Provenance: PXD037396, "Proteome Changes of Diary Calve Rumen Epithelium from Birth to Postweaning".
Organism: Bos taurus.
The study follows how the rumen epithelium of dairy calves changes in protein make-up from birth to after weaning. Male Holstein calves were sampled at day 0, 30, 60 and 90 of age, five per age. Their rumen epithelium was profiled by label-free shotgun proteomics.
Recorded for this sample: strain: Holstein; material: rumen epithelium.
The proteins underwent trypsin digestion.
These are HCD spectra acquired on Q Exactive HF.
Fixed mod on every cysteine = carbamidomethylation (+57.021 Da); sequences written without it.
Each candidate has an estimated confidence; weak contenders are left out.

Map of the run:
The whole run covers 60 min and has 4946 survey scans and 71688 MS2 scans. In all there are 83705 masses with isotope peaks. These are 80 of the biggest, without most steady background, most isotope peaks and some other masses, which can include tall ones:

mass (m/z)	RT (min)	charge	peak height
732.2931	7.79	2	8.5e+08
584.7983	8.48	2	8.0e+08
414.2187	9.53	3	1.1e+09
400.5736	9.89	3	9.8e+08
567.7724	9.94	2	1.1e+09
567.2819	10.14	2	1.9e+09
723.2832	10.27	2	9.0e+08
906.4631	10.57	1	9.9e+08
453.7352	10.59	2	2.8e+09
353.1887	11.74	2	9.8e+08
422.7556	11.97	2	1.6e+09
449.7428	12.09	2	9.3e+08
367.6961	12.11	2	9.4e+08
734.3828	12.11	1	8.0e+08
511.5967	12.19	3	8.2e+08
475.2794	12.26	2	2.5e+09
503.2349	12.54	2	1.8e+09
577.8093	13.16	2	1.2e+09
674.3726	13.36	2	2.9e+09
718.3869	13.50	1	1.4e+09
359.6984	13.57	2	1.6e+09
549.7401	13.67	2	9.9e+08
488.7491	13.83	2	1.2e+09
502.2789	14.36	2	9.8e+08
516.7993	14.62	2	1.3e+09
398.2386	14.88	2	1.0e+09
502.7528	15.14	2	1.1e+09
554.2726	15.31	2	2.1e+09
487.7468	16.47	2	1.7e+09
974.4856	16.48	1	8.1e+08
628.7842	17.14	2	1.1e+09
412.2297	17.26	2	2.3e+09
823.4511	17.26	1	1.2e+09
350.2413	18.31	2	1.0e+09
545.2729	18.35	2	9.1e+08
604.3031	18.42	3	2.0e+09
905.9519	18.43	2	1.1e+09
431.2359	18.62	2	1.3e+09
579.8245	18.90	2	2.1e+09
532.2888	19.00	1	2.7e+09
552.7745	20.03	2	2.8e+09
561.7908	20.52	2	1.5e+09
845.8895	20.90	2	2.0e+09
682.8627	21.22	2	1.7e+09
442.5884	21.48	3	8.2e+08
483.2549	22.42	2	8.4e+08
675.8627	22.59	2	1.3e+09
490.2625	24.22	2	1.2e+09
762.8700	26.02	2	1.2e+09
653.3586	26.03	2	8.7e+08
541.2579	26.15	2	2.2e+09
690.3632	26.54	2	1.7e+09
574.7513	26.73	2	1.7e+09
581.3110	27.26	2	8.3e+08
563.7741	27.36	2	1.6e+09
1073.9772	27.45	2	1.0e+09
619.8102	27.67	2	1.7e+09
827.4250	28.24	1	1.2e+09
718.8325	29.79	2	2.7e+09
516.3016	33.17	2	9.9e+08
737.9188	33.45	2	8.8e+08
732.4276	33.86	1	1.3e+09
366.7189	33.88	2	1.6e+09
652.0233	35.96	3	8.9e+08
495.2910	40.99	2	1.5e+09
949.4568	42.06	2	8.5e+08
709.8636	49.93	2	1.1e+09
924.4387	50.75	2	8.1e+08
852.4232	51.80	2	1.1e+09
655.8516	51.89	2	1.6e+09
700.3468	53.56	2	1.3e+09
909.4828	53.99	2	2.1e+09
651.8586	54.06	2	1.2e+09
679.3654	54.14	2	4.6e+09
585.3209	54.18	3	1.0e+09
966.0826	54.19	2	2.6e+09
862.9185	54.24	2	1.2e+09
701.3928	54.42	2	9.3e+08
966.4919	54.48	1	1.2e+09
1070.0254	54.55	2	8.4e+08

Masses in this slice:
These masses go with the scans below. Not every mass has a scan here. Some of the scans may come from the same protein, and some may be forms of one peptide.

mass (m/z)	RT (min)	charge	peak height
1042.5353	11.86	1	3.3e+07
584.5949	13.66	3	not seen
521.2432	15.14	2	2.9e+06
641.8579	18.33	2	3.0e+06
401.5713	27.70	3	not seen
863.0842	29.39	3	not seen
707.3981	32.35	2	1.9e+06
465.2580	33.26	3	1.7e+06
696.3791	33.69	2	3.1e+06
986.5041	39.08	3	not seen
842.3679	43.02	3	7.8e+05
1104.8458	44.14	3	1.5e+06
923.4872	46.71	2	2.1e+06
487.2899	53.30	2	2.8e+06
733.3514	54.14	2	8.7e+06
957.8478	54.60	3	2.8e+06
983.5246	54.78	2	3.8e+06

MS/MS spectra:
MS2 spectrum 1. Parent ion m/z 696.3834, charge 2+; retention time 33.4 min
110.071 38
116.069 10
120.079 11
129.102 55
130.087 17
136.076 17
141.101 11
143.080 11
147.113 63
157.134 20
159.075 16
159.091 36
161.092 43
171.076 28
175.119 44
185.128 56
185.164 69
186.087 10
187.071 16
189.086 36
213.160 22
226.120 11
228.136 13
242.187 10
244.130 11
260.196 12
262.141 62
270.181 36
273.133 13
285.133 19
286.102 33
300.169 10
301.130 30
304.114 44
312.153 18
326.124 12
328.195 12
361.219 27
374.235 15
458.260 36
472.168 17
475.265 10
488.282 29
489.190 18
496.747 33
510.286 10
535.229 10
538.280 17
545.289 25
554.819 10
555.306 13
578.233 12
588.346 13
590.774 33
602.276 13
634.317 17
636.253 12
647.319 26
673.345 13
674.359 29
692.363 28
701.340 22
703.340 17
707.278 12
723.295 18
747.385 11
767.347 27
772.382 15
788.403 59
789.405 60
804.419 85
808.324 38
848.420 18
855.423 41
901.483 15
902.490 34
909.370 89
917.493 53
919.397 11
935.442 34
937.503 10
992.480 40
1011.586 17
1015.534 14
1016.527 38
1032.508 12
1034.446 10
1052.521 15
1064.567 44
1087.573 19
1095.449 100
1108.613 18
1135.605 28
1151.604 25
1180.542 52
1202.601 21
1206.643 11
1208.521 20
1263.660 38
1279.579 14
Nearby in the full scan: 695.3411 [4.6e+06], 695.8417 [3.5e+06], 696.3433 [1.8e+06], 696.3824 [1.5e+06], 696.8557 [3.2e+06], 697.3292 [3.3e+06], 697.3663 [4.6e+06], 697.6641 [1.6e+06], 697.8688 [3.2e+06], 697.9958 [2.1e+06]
Proposed peptide: KGAAFLGLGTDSVR
Match confidence: 0.99
Not ruled out: nothing close
Identified fragments:
mz,ion
175.12,y1
361.22,y3
634.32,y6
747.39,y7
804.42,y8
917.49,y9
1064.57,y10
1135.61,y11
1206.64,y12
1263.66,y13
328.20,b4
475.27,b5
588.35,b6
120.08,Imm-F

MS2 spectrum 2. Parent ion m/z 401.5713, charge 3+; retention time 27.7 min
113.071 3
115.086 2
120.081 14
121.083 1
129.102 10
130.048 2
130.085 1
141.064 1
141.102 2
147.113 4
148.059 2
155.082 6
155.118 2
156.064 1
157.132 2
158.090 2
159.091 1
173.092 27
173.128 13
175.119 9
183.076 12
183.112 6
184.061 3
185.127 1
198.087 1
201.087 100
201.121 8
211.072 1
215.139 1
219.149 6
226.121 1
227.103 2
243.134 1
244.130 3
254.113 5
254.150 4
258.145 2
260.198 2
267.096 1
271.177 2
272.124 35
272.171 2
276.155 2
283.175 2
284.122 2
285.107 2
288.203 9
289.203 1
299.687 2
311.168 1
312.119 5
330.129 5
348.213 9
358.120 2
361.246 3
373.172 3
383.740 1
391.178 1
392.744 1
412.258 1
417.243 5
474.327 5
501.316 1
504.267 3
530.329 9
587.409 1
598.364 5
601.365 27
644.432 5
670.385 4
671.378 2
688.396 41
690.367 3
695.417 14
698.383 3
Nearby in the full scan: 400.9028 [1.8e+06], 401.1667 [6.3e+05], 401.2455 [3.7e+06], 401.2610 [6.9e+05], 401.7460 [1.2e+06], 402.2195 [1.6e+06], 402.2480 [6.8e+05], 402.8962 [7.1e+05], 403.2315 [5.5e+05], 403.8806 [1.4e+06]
Proposed peptide: not identified

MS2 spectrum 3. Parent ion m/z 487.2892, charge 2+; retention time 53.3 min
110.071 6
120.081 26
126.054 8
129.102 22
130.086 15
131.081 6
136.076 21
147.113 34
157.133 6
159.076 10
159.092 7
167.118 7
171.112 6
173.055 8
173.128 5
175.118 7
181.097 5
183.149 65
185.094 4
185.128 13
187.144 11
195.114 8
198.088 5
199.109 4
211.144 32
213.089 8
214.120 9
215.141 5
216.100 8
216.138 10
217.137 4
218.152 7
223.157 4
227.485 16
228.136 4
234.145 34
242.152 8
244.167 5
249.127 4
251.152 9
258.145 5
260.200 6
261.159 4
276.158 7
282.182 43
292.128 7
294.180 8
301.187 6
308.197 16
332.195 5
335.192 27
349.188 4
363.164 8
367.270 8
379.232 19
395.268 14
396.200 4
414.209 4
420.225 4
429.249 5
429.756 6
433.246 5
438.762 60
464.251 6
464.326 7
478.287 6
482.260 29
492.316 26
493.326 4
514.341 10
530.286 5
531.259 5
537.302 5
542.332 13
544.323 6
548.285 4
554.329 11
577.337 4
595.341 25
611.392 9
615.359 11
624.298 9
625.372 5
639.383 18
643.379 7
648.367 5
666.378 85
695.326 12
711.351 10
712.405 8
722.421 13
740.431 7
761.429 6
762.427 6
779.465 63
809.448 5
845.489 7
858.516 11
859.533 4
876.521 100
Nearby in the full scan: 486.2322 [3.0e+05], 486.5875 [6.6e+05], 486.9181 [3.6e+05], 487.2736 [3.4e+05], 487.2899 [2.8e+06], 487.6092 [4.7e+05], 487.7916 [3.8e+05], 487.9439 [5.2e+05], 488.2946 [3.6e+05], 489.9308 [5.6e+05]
Proposed peptide: PPLALFTSK
Match confidence: 0.99
Not ruled out: nothing close
Identified fragments:
mz,ion
147.11,y1
234.15,y2
335.19,y3
482.26,y4
595.34,y5
666.38,y6
779.47,y7
876.52,y8
438.76,y8++
195.11,b2
308.20,b3
379.23,b4
492.32,b5
639.38,b6
740.43,b7
129.10,y1-H2O
130.09,y1-NH3
216.14,y2-H2O
464.25,y4-H2O
577.34,y5-H2O
648.37,y6-H2O
762.43,y7-NH3
858.52,y8-H2O
429.76,y8-H2O++
722.42,b7-H2O
809.45,b8-H2O
167.12,a2
611.39,a6
478.29,parent-H2O++
157.13,LA-CO internal
183.15,PL-CO internal
185.13,LA internal
211.14,PL internal
261.16,LF internal
282.18,PLA internal
332.20,ALF internal
433.25,ALFT internal
542.33,PLALF internal
643.38,PLALFT internal
120.08,Imm-F

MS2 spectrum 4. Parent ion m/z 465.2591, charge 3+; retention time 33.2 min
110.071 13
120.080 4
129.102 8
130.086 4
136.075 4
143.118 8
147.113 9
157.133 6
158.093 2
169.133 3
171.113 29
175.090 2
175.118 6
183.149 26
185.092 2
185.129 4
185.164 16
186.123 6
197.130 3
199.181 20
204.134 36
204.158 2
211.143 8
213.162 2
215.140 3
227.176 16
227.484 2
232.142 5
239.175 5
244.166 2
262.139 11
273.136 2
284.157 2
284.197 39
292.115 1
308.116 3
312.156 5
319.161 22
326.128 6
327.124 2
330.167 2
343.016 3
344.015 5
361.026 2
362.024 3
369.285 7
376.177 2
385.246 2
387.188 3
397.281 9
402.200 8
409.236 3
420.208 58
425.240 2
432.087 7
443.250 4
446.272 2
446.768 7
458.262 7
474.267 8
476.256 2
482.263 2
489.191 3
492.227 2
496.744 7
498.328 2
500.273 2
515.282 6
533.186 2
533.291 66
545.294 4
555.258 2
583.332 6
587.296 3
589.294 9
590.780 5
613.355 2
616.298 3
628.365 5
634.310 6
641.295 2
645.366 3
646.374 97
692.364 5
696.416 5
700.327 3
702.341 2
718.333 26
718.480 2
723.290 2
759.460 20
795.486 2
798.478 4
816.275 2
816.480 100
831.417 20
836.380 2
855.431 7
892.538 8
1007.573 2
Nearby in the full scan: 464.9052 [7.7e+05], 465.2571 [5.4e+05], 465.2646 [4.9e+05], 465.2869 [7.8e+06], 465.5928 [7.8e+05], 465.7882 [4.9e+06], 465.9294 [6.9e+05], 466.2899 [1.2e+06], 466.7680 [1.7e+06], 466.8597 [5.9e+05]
Proposed peptide: IAAMDPVIHSALR
Match confidence: 0.90
Not ruled out: nothing close
Identified fragments:
mz,ion
175.12,y1
446.27,y4
583.33,y5
696.42,y6
795.49,y7
892.54,y8
446.77,y8++
1007.57,y9
185.13,b2
158.09,y1-NH3
157.13,a2
110.07,Imm-H

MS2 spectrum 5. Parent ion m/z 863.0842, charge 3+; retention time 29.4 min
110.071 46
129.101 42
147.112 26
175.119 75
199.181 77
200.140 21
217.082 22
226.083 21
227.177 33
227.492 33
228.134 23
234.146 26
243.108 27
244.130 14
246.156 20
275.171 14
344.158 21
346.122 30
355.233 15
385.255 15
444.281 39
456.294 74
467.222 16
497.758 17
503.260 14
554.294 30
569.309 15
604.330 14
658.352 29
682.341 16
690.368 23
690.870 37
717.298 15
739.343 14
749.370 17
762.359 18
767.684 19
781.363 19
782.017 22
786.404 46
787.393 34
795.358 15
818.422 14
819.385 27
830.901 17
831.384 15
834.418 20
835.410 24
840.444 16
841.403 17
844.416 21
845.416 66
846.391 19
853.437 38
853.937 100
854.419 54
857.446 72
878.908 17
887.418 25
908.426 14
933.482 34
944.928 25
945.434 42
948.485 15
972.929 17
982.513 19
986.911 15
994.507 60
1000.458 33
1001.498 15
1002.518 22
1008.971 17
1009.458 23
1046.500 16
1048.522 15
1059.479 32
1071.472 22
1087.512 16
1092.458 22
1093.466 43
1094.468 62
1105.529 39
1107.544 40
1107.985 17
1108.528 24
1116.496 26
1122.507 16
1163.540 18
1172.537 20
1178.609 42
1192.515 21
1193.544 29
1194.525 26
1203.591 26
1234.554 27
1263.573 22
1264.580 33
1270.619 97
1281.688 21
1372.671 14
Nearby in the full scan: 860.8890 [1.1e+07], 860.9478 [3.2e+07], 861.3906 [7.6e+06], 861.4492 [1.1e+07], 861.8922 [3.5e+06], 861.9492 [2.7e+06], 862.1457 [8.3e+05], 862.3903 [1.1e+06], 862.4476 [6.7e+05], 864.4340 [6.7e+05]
Proposed peptide: IIQNTQDNSCSFALHAQGSEPIR as its M+1 isotope
Match confidence: 0.95
Not ruled out: nothing close
Identified fragments:
mz,ion
175.12,y1
385.26,y3
658.35,y6
786.40,y7
857.45,y8
994.51,y9
497.76,y9++
554.29,y10++
1178.61,y11
887.42,y16++
944.93,y17++
1008.97,y18++
1059.48,y19++
1116.50,y20++
227.18,b2
355.23,b3
878.91,y16-NH3++
1000.46,y18-NH3++
1107.99,y20-NH3++
199.18,a2
344.16,QNT internal
110.07,Imm-H
945.43,y17++ isotope

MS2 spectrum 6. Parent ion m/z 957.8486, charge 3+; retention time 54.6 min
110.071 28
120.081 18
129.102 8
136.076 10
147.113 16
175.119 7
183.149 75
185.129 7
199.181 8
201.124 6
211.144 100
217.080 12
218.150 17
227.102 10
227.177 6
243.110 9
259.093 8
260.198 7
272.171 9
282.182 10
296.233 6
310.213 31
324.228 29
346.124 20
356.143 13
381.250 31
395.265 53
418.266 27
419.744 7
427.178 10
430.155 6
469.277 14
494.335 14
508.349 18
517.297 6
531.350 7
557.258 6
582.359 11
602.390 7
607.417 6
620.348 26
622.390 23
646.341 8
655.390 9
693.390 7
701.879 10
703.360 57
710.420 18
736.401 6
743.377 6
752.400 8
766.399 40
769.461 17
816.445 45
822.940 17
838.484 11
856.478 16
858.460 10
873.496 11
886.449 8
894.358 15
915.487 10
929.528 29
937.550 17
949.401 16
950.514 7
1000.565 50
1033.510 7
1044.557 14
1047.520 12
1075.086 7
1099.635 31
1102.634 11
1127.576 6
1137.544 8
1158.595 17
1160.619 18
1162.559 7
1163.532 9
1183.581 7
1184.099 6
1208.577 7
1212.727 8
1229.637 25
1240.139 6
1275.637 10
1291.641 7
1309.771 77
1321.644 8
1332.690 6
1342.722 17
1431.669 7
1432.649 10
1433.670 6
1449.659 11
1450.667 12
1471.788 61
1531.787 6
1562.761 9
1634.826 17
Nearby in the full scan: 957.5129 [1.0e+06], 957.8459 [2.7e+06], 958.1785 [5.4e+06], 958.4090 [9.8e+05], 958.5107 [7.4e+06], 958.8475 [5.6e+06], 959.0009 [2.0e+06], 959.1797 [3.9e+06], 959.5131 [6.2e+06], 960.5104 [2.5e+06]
Proposed peptide: LLNQLQYCEETGIPLVAIIGEQELK
Match confidence: 0.99
Not ruled out: nothing close
Identified fragments:
mz,ion
147.11,y1
260.20,y2
517.30,y4
646.34,y5
703.36,y6
816.45,y7
929.53,y8
1000.57,y9
1099.64,y10
1212.73,y11
1309.77,y12
655.39,y12++
227.18,b2
469.28,b4
582.36,b5
710.42,b6
873.50,b7
1033.51,b8
1162.56,b9
1449.66,b12
1562.76,b13
129.10,y1-H2O
693.39,b6-NH3
1431.67,b12-H2O
1432.65,b12-NH3
199.18,a2
310.21,PLV internal
324.23,IPL internal
381.25,GIPL internal
494.34,PLVAI internal
607.42,PLVAII internal
136.08,Imm-Y
1450.67,b12 isotope

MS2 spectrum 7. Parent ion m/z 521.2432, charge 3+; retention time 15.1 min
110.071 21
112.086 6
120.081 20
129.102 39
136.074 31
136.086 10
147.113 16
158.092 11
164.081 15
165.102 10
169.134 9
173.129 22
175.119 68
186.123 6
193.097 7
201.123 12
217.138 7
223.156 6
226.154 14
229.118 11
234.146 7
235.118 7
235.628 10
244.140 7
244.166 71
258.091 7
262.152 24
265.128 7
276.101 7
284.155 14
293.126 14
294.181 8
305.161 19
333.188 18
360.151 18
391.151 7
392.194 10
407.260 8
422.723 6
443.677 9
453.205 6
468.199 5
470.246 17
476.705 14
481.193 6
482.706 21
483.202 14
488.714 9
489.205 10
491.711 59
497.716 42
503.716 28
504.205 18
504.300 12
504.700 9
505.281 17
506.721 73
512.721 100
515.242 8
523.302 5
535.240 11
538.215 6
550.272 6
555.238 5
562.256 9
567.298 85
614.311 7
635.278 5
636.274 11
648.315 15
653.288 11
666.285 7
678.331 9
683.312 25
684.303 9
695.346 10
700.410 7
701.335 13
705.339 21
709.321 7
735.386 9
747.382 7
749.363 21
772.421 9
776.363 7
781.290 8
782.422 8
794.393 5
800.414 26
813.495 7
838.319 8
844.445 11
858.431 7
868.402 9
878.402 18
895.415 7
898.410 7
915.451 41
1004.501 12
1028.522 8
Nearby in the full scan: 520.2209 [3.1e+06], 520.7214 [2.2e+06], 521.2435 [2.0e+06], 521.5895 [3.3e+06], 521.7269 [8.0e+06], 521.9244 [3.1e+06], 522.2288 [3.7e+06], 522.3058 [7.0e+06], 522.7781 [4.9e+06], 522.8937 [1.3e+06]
Proposed peptide: unassigned

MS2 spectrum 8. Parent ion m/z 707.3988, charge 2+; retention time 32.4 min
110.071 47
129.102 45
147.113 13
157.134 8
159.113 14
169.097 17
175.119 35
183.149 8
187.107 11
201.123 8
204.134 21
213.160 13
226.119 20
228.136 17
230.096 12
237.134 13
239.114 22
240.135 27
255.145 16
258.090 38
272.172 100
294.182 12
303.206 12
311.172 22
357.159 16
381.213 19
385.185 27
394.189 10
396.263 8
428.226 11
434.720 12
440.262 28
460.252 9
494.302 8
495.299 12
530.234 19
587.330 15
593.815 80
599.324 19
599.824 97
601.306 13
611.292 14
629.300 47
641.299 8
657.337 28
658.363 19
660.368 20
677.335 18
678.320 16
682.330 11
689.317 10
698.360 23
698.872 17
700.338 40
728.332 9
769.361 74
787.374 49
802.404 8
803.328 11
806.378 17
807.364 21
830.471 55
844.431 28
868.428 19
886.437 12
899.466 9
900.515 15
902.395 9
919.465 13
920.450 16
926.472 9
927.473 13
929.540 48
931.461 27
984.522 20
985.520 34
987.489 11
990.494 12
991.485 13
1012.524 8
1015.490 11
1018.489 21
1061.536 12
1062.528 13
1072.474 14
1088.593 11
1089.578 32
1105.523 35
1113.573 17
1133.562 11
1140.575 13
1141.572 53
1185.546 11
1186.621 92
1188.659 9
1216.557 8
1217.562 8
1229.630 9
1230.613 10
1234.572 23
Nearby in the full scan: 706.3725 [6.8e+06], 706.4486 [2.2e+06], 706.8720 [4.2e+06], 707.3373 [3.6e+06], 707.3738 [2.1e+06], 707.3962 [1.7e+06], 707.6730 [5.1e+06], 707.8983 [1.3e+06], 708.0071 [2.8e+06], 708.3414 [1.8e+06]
Proposed peptide: KVPCVGLSIGVER
Match confidence: 0.99
Not ruled out: nothing close
Identified fragments:
mz,ion
175.12,y1
460.25,y4
660.37,y6
830.47,y8
929.54,y9
1089.58,y10
1186.62,y11
593.82,y11++
Apparently also in the isolation window: HTFSGVASVESSSGEAFHVGK/3 at m/z 707.33, with y1 147.11, y2 204.13, b2 239.11, y4 440.26, b5 530.23, y5 587.33, b6 629.30, y6 658.36, b7 700.34, b8 787.37, y8 844.43, b9 886.44, y9 931.46, b10 1015.49, y10 1018.49, y11 1105.52, y12 1234.57

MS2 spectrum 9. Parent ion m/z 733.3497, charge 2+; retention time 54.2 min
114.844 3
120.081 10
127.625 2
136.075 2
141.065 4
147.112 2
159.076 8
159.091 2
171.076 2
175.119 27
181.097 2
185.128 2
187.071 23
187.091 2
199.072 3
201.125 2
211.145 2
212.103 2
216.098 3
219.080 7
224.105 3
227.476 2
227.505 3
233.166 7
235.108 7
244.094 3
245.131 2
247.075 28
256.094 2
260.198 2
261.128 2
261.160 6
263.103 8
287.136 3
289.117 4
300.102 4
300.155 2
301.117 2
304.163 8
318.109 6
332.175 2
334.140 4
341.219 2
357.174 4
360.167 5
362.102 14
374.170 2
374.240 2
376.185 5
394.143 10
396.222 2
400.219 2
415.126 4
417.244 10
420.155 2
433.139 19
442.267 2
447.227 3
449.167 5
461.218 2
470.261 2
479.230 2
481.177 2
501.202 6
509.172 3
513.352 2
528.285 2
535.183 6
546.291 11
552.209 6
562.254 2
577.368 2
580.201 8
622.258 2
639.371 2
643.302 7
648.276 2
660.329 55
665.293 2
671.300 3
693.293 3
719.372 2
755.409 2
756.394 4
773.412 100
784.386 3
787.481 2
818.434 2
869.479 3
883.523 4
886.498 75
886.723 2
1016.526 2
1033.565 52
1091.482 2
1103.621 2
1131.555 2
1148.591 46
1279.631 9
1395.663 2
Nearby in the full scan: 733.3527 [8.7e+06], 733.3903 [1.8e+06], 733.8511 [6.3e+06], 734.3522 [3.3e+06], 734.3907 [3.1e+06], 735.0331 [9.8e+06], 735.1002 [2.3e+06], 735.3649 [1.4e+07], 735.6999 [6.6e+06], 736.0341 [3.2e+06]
Proposed peptide: ADMDFLLNELER
Match confidence: 0.99
Not ruled out: nothing close
Identified fragments:
mz,ion
175.12,y1
304.16,y2
417.24,y3
546.29,y4
660.33,y5
773.41,y6
886.50,y7
1033.57,y8
1148.59,y9
1279.63,y10
187.07,b2
318.11,b3
433.14,b4
580.20,b5
693.29,b6
287.14,y2-NH3
400.22,y3-NH3
643.30,y5-NH3
755.41,y6-H2O
756.39,y6-NH3
869.48,y7-NH3
1131.56,y9-NH3
300.10,b3-H2O
415.13,b4-H2O
159.08,a2
552.21,a5
665.29,a6
216.10,NE-CO internal
219.08,DM-CO internal
233.17,FL-CO internal
235.11,DF-CO internal
244.09,NE internal
247.08,DM internal
261.16,FL internal
263.10,DF internal
341.22,LLN internal
357.17,LNE internal
362.10,DMD internal
374.24,FLL internal
376.19,DFL internal
394.14,MDF internal
470.26,LLNE internal
509.17,DMDF internal
120.08,Imm-F

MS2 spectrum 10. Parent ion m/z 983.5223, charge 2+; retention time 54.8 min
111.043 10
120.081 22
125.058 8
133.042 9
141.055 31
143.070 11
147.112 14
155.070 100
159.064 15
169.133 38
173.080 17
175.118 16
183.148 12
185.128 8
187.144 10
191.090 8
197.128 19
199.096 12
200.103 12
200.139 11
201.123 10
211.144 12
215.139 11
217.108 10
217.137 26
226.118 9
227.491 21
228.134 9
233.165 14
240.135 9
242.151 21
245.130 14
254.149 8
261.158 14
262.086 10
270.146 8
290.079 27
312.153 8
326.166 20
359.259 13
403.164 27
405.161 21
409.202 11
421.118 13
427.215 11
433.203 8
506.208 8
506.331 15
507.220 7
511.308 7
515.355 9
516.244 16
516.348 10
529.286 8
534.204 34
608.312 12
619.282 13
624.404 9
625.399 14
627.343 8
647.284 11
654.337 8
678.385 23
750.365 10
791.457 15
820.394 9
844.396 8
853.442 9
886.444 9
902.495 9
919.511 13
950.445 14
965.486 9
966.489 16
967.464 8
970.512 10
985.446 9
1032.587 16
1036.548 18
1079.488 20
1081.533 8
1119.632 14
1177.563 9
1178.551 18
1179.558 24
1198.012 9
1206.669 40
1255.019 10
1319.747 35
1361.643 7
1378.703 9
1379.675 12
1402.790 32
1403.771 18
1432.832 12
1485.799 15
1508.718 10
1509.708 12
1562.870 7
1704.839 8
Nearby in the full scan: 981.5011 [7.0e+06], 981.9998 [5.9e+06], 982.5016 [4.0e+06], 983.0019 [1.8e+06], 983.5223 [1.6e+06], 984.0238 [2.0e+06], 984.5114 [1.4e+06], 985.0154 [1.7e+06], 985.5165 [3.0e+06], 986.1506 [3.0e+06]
Proposed peptide: IMCEILSSLQIGDFLVK
Match confidence: 0.99
Not ruled out: nothing close
Identified fragments:
mz,ion
147.11,y1
359.26,y3
506.33,y4
678.39,y6
791.46,y7
919.51,y8
1119.63,y10
1206.67,y11
1319.75,y12
1432.83,y13
245.13,b2
405.16,b3
534.20,b4
647.28,b5
902.50,y8-NH3
217.14,a2
506.21,a4
403.16,CEI internal
421.12,MCE internal
433.20,IGDF internal
516.24,CEIL internal
120.08,Imm-F
133.04,Imm-C(cam)

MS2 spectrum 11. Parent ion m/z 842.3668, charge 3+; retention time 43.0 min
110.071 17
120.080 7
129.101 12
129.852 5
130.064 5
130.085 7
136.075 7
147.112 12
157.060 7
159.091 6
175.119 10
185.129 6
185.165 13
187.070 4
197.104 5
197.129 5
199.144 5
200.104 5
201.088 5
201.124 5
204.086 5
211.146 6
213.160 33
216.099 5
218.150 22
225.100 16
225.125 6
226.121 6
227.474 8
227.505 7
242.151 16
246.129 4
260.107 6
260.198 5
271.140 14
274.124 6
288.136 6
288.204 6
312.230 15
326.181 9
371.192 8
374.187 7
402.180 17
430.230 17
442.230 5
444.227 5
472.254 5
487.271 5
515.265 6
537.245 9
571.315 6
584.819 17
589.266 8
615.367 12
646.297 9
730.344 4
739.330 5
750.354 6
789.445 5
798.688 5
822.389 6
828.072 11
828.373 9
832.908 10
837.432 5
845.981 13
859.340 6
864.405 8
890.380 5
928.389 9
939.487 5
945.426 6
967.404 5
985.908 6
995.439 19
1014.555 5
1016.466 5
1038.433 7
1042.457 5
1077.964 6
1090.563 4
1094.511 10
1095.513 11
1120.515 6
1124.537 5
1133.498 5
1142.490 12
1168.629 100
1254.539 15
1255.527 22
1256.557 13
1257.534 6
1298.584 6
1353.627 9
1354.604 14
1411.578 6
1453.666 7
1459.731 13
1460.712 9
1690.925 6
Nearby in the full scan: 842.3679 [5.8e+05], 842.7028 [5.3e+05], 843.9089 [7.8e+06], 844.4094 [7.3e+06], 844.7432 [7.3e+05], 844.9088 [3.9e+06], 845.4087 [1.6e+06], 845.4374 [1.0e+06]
Proposed peptide: LQEALDAEMLEDEAGGGGAGPGGACK and a sodium ion in place of a proton (+21.982 Da), position not fixed by the fragments
Match confidence: 0.40
Not ruled out: nothing close
Identified fragments:
mz,ion
147.11,y1
589.27,y6
646.30,y7
945.43,y12
1016.47,y13
1411.58,y16
928.39,y20++
985.91,y21++
1042.46,y22++
1077.96,y23++
1142.49,y24++
242.15,b2
371.19,b3
442.23,b4
130.09,y1-NH3
1133.50,y24-H2O++
225.13,b2-NH3

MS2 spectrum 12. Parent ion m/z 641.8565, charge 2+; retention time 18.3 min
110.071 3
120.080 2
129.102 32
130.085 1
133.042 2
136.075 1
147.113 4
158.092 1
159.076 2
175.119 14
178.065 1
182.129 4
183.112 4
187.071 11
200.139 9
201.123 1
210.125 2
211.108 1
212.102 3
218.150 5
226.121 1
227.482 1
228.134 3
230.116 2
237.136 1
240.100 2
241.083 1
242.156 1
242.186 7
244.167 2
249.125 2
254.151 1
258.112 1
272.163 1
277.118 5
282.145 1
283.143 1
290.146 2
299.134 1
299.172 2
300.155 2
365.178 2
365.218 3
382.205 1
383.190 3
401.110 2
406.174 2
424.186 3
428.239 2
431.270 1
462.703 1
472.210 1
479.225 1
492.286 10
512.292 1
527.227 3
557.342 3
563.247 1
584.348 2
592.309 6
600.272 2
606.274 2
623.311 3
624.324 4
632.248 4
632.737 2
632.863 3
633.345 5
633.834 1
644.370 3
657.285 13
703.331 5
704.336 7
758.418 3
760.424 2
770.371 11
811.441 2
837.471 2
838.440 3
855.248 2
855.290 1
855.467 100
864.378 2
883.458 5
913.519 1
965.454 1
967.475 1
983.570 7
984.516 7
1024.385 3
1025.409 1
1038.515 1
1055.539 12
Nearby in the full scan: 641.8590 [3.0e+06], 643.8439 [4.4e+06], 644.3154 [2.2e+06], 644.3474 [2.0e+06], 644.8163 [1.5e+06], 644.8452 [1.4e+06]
Proposed peptide: DALKPNSPLTAR
Match confidence: 0.99
Not ruled out: nothing close
Identified fragments:
mz,ion
175.12,y1
557.34,y5
644.37,y6
758.42,y7
855.47,y8
428.24,y8++
983.57,y9
492.29,y9++
584.35,y11++
187.07,b2
300.16,b3
158.09,y1-NH3
837.47,y8-H2O
838.44,y8-NH3
282.15,b3-H2O
159.08,a2
272.16,a3
632.86,parent-H2O++
633.35,parent-NH3++
212.10,PN internal
242.19,LK internal
299.13,PNS internal

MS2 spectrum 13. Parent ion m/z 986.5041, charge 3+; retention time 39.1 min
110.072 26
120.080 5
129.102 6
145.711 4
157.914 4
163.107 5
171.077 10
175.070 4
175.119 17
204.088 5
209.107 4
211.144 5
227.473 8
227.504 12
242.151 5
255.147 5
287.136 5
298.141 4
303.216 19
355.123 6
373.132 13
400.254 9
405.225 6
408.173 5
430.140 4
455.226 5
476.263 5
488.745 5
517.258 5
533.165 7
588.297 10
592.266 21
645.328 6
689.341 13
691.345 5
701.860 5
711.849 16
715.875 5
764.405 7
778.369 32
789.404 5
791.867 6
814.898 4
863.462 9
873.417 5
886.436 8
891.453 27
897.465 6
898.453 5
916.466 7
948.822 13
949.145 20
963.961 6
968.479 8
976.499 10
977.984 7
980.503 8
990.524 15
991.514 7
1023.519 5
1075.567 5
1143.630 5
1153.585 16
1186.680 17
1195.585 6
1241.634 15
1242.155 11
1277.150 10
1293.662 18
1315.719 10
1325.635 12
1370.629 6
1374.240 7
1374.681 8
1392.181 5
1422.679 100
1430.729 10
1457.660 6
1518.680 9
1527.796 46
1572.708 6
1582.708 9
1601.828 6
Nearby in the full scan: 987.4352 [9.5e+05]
Proposed peptide: LPGHAGSINEVAFHPDEPIILSASSDKR
Match confidence: 0.90
Not ruled out: nothing close
Identified fragments:
mz,ion
175.12,y1
303.22,y2
863.46,y8
1186.68,y11
1315.72,y12
764.41,y14++
991.51,y18++
1241.63,y23++
1277.15,y24++
916.47,y26+++
948.82,y27+++
211.14,b2
405.23,b4
476.26,b5
976.50,b10
488.75,b10++
1075.57,b11
1293.66,b13
1430.73,b14
715.88,b14++
1527.80,b15
886.44,b17++
1392.18,b27++
645.33,y6-H2O
897.47,y16-H2O++
980.50,parent-H2O+++
110.07,Imm-H
120.08,Imm-F
Apparently also in the isolation window: DSSTCPGDYVLSVSENSR/2 at m/z 986.93, with y5 592.27, y7 778.37, y8 891.45, y9 990.52, y10 1153.59, y12 1325.64, y13 1422.68

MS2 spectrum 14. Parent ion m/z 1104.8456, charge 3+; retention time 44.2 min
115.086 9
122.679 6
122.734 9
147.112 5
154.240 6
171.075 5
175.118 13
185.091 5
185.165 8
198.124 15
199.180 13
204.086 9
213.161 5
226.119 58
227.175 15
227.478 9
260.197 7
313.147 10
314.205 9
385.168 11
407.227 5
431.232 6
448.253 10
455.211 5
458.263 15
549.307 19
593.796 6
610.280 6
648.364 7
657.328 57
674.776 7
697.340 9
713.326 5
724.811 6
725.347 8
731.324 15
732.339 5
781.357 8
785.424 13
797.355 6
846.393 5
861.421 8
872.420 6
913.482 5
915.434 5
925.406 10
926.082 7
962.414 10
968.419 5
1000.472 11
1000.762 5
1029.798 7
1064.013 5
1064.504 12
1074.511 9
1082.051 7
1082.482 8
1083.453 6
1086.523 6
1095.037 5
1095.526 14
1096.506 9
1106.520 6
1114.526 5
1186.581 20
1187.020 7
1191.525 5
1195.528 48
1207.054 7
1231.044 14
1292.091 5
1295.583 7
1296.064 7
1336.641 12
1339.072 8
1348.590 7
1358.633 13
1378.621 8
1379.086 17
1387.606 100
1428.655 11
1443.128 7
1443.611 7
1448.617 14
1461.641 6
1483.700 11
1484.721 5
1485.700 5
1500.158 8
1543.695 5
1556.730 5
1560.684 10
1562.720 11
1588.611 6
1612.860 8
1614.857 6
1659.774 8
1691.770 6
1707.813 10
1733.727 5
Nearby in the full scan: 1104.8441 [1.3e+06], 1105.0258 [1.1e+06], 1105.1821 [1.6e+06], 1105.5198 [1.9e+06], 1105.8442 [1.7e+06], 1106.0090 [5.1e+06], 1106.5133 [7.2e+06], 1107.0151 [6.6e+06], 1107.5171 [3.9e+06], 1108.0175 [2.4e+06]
Proposed peptide: LLSPQPSEAPELDEDEGFGDWSQKPEQQR
Match confidence: 0.99
Not ruled out: nothing close
Identified fragments:
mz,ion
175.12,y1
431.23,y3
657.33,y5
785.42,y6
913.48,y7
1186.58,y9
593.80,y9++
1358.63,y11
1562.72,y13
1691.77,y14
846.39,y14++
968.42,y16++
1082.48,y18++
1195.53,y20++
1231.04,y21++
1295.58,y22++
1339.07,y23++
1387.61,y24++
1500.16,y26++
1543.70,y27++
227.18,b2
314.21,b3
1187.02,y20-NH3++
1378.62,y24-H2O++
1379.09,y24-NH3++
1443.13,y25-NH3++
1560.68,b28-H2O++
199.18,a2
185.09,SP internal
198.12,PQ-CO internal
226.12,PQ internal
313.15,SPQ internal
385.17,PSEA internal
455.21,PELD internal
610.28,PQPSEA internal

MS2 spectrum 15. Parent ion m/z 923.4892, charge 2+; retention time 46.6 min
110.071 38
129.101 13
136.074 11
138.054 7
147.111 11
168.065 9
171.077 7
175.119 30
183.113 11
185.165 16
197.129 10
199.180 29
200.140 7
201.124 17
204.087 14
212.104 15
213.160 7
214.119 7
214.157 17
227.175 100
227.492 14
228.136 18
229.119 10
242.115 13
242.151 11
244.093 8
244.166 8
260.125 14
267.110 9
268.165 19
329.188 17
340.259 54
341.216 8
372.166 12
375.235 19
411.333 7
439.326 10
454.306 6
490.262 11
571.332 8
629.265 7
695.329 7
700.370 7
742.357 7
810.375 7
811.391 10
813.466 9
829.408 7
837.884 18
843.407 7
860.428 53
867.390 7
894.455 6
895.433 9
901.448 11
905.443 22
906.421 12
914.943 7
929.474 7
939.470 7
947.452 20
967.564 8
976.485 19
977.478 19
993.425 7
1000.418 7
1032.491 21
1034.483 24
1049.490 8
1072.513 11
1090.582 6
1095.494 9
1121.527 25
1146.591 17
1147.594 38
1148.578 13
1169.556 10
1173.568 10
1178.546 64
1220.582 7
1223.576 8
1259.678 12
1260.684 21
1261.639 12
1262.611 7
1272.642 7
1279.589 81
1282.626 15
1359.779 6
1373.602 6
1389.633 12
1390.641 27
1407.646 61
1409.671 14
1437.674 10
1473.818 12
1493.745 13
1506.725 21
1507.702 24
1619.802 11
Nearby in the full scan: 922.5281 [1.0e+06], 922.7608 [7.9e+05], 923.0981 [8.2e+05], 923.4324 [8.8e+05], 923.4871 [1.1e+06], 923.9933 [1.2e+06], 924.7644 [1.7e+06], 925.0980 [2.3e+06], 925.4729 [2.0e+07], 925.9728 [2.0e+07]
Proposed peptide: LLLVQTGSSSPCLDLSR
Match confidence: 0.99
Not ruled out: nothing close
Identified fragments:
mz,ion
175.12,y1
375.24,y3
490.26,y4
860.43,y7
947.45,y8
1034.48,y9
1121.53,y10
1178.55,y11
1279.59,y12
1407.65,y13
1506.73,y14
1619.80,y15
227.18,b2
340.26,b3
439.33,b4
843.41,y7-NH3
1389.63,y13-H2O
1390.64,y13-NH3
695.33,y13-H2O++
199.18,a2
411.33,a4
183.11,LS-H2O internal
185.17,LV-CO internal
200.14,VQ-CO internal
201.12,LS internal
213.16,LV internal
228.14,VQ internal
229.12,LD internal
341.22,LVQ internal

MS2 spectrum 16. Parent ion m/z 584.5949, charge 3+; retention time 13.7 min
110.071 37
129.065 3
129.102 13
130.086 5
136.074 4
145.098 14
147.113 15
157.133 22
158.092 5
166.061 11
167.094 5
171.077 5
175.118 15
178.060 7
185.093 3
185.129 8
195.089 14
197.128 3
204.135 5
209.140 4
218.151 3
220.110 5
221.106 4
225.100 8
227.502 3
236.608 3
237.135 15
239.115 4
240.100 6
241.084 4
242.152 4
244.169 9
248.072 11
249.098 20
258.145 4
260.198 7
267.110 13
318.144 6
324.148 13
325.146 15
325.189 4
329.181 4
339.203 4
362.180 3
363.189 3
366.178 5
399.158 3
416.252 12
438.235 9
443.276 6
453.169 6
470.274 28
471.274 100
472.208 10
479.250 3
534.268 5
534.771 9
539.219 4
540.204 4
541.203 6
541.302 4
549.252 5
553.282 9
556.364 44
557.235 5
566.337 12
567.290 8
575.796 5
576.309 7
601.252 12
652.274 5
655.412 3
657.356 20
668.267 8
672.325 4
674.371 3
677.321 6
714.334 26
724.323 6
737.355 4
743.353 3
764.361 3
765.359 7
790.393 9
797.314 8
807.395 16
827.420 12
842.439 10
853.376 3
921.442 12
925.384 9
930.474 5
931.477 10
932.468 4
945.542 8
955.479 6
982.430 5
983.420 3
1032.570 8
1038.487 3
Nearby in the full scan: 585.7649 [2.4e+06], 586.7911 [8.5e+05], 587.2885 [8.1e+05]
Proposed peptide: HEGESQEQILEHCR
Match confidence: 0.99
Not ruled out: nothing close
Identified fragments:
mz,ion
175.12,y1
472.21,y3
236.61,y3++
601.25,y4
714.33,y5
827.42,y6
955.48,y7
743.35,y12++
267.11,b2
453.17,b4
540.20,b5
668.27,b6
797.31,b7
399.16,b7++
158.09,y1-NH3
249.10,b2-H2O
239.12,a2
110.07,Imm-H

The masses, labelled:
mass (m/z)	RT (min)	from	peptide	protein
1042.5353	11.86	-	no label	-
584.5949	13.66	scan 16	HEGESQEQILEHCR	CSAD
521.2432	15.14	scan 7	no label	-
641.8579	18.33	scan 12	DALKPNSPLTAR	Tetratricopeptide repeat protein 38 (Q0V7L6)
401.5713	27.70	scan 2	no label	-
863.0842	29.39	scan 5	IIQNTQDNSCSFALHAQGSEPIR as its M+1 isotope	ST14
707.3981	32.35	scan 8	KVPCVGLSIGVER	HARS1 (or a close relative)
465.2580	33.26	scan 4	IAAMDPVIHSALR	PANK4
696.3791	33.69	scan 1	KGAAFLGLGTDSVR	CSAD
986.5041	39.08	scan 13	LPGHAGSINEVAFHPDEPIILSASSDKR	SNRNP40
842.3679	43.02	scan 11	LQEALDAEMLEDEAGGGGAGPGGACK, carrying a sodium ion in place of a proton (+21.982 Da) at an undetermined site (only a guess)	HNRNPUL2, if the peptide is right
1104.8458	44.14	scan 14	LLSPQPSEAPELDEDEGFGDWSQKPEQQR	LSP1
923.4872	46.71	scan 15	LLLVQTGSSSPCLDLSR	PANK4
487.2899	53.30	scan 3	PPLALFTSK	CSAD
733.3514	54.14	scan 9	ADMDFLLNELER	CSAD
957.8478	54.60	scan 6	LLNQLQYCEETGIPLVAIIGEQELK	HARS1
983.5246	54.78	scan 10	IMCEILSSLQIGDFLVK	HARS1

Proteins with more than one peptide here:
- Scans 1, 3, 9 and 16: 4 peptides of Cysteine sulfinic acid decarboxylase (CSAD, A0AAA9T8U5). These scans cover residues 82-95, 200-208, 216-229 and 497-508 of its 513 residues.
- Scans 4 and 15: 2 peptides of 4'-phosphopantetheine phosphatase (PANK4, F1MLD0). These scans cover residues 715-727 and 731-747 of its 816 residues.
- Scans 6, 8 and 10: 3 peptides of Histidine--tRNA ligase, cytoplasmic (HARS1, Q2KI84). These scans cover residues 194-210, 376-388 and 448-472 of its 509 residues. 1 of the peptides could also come from a close relative.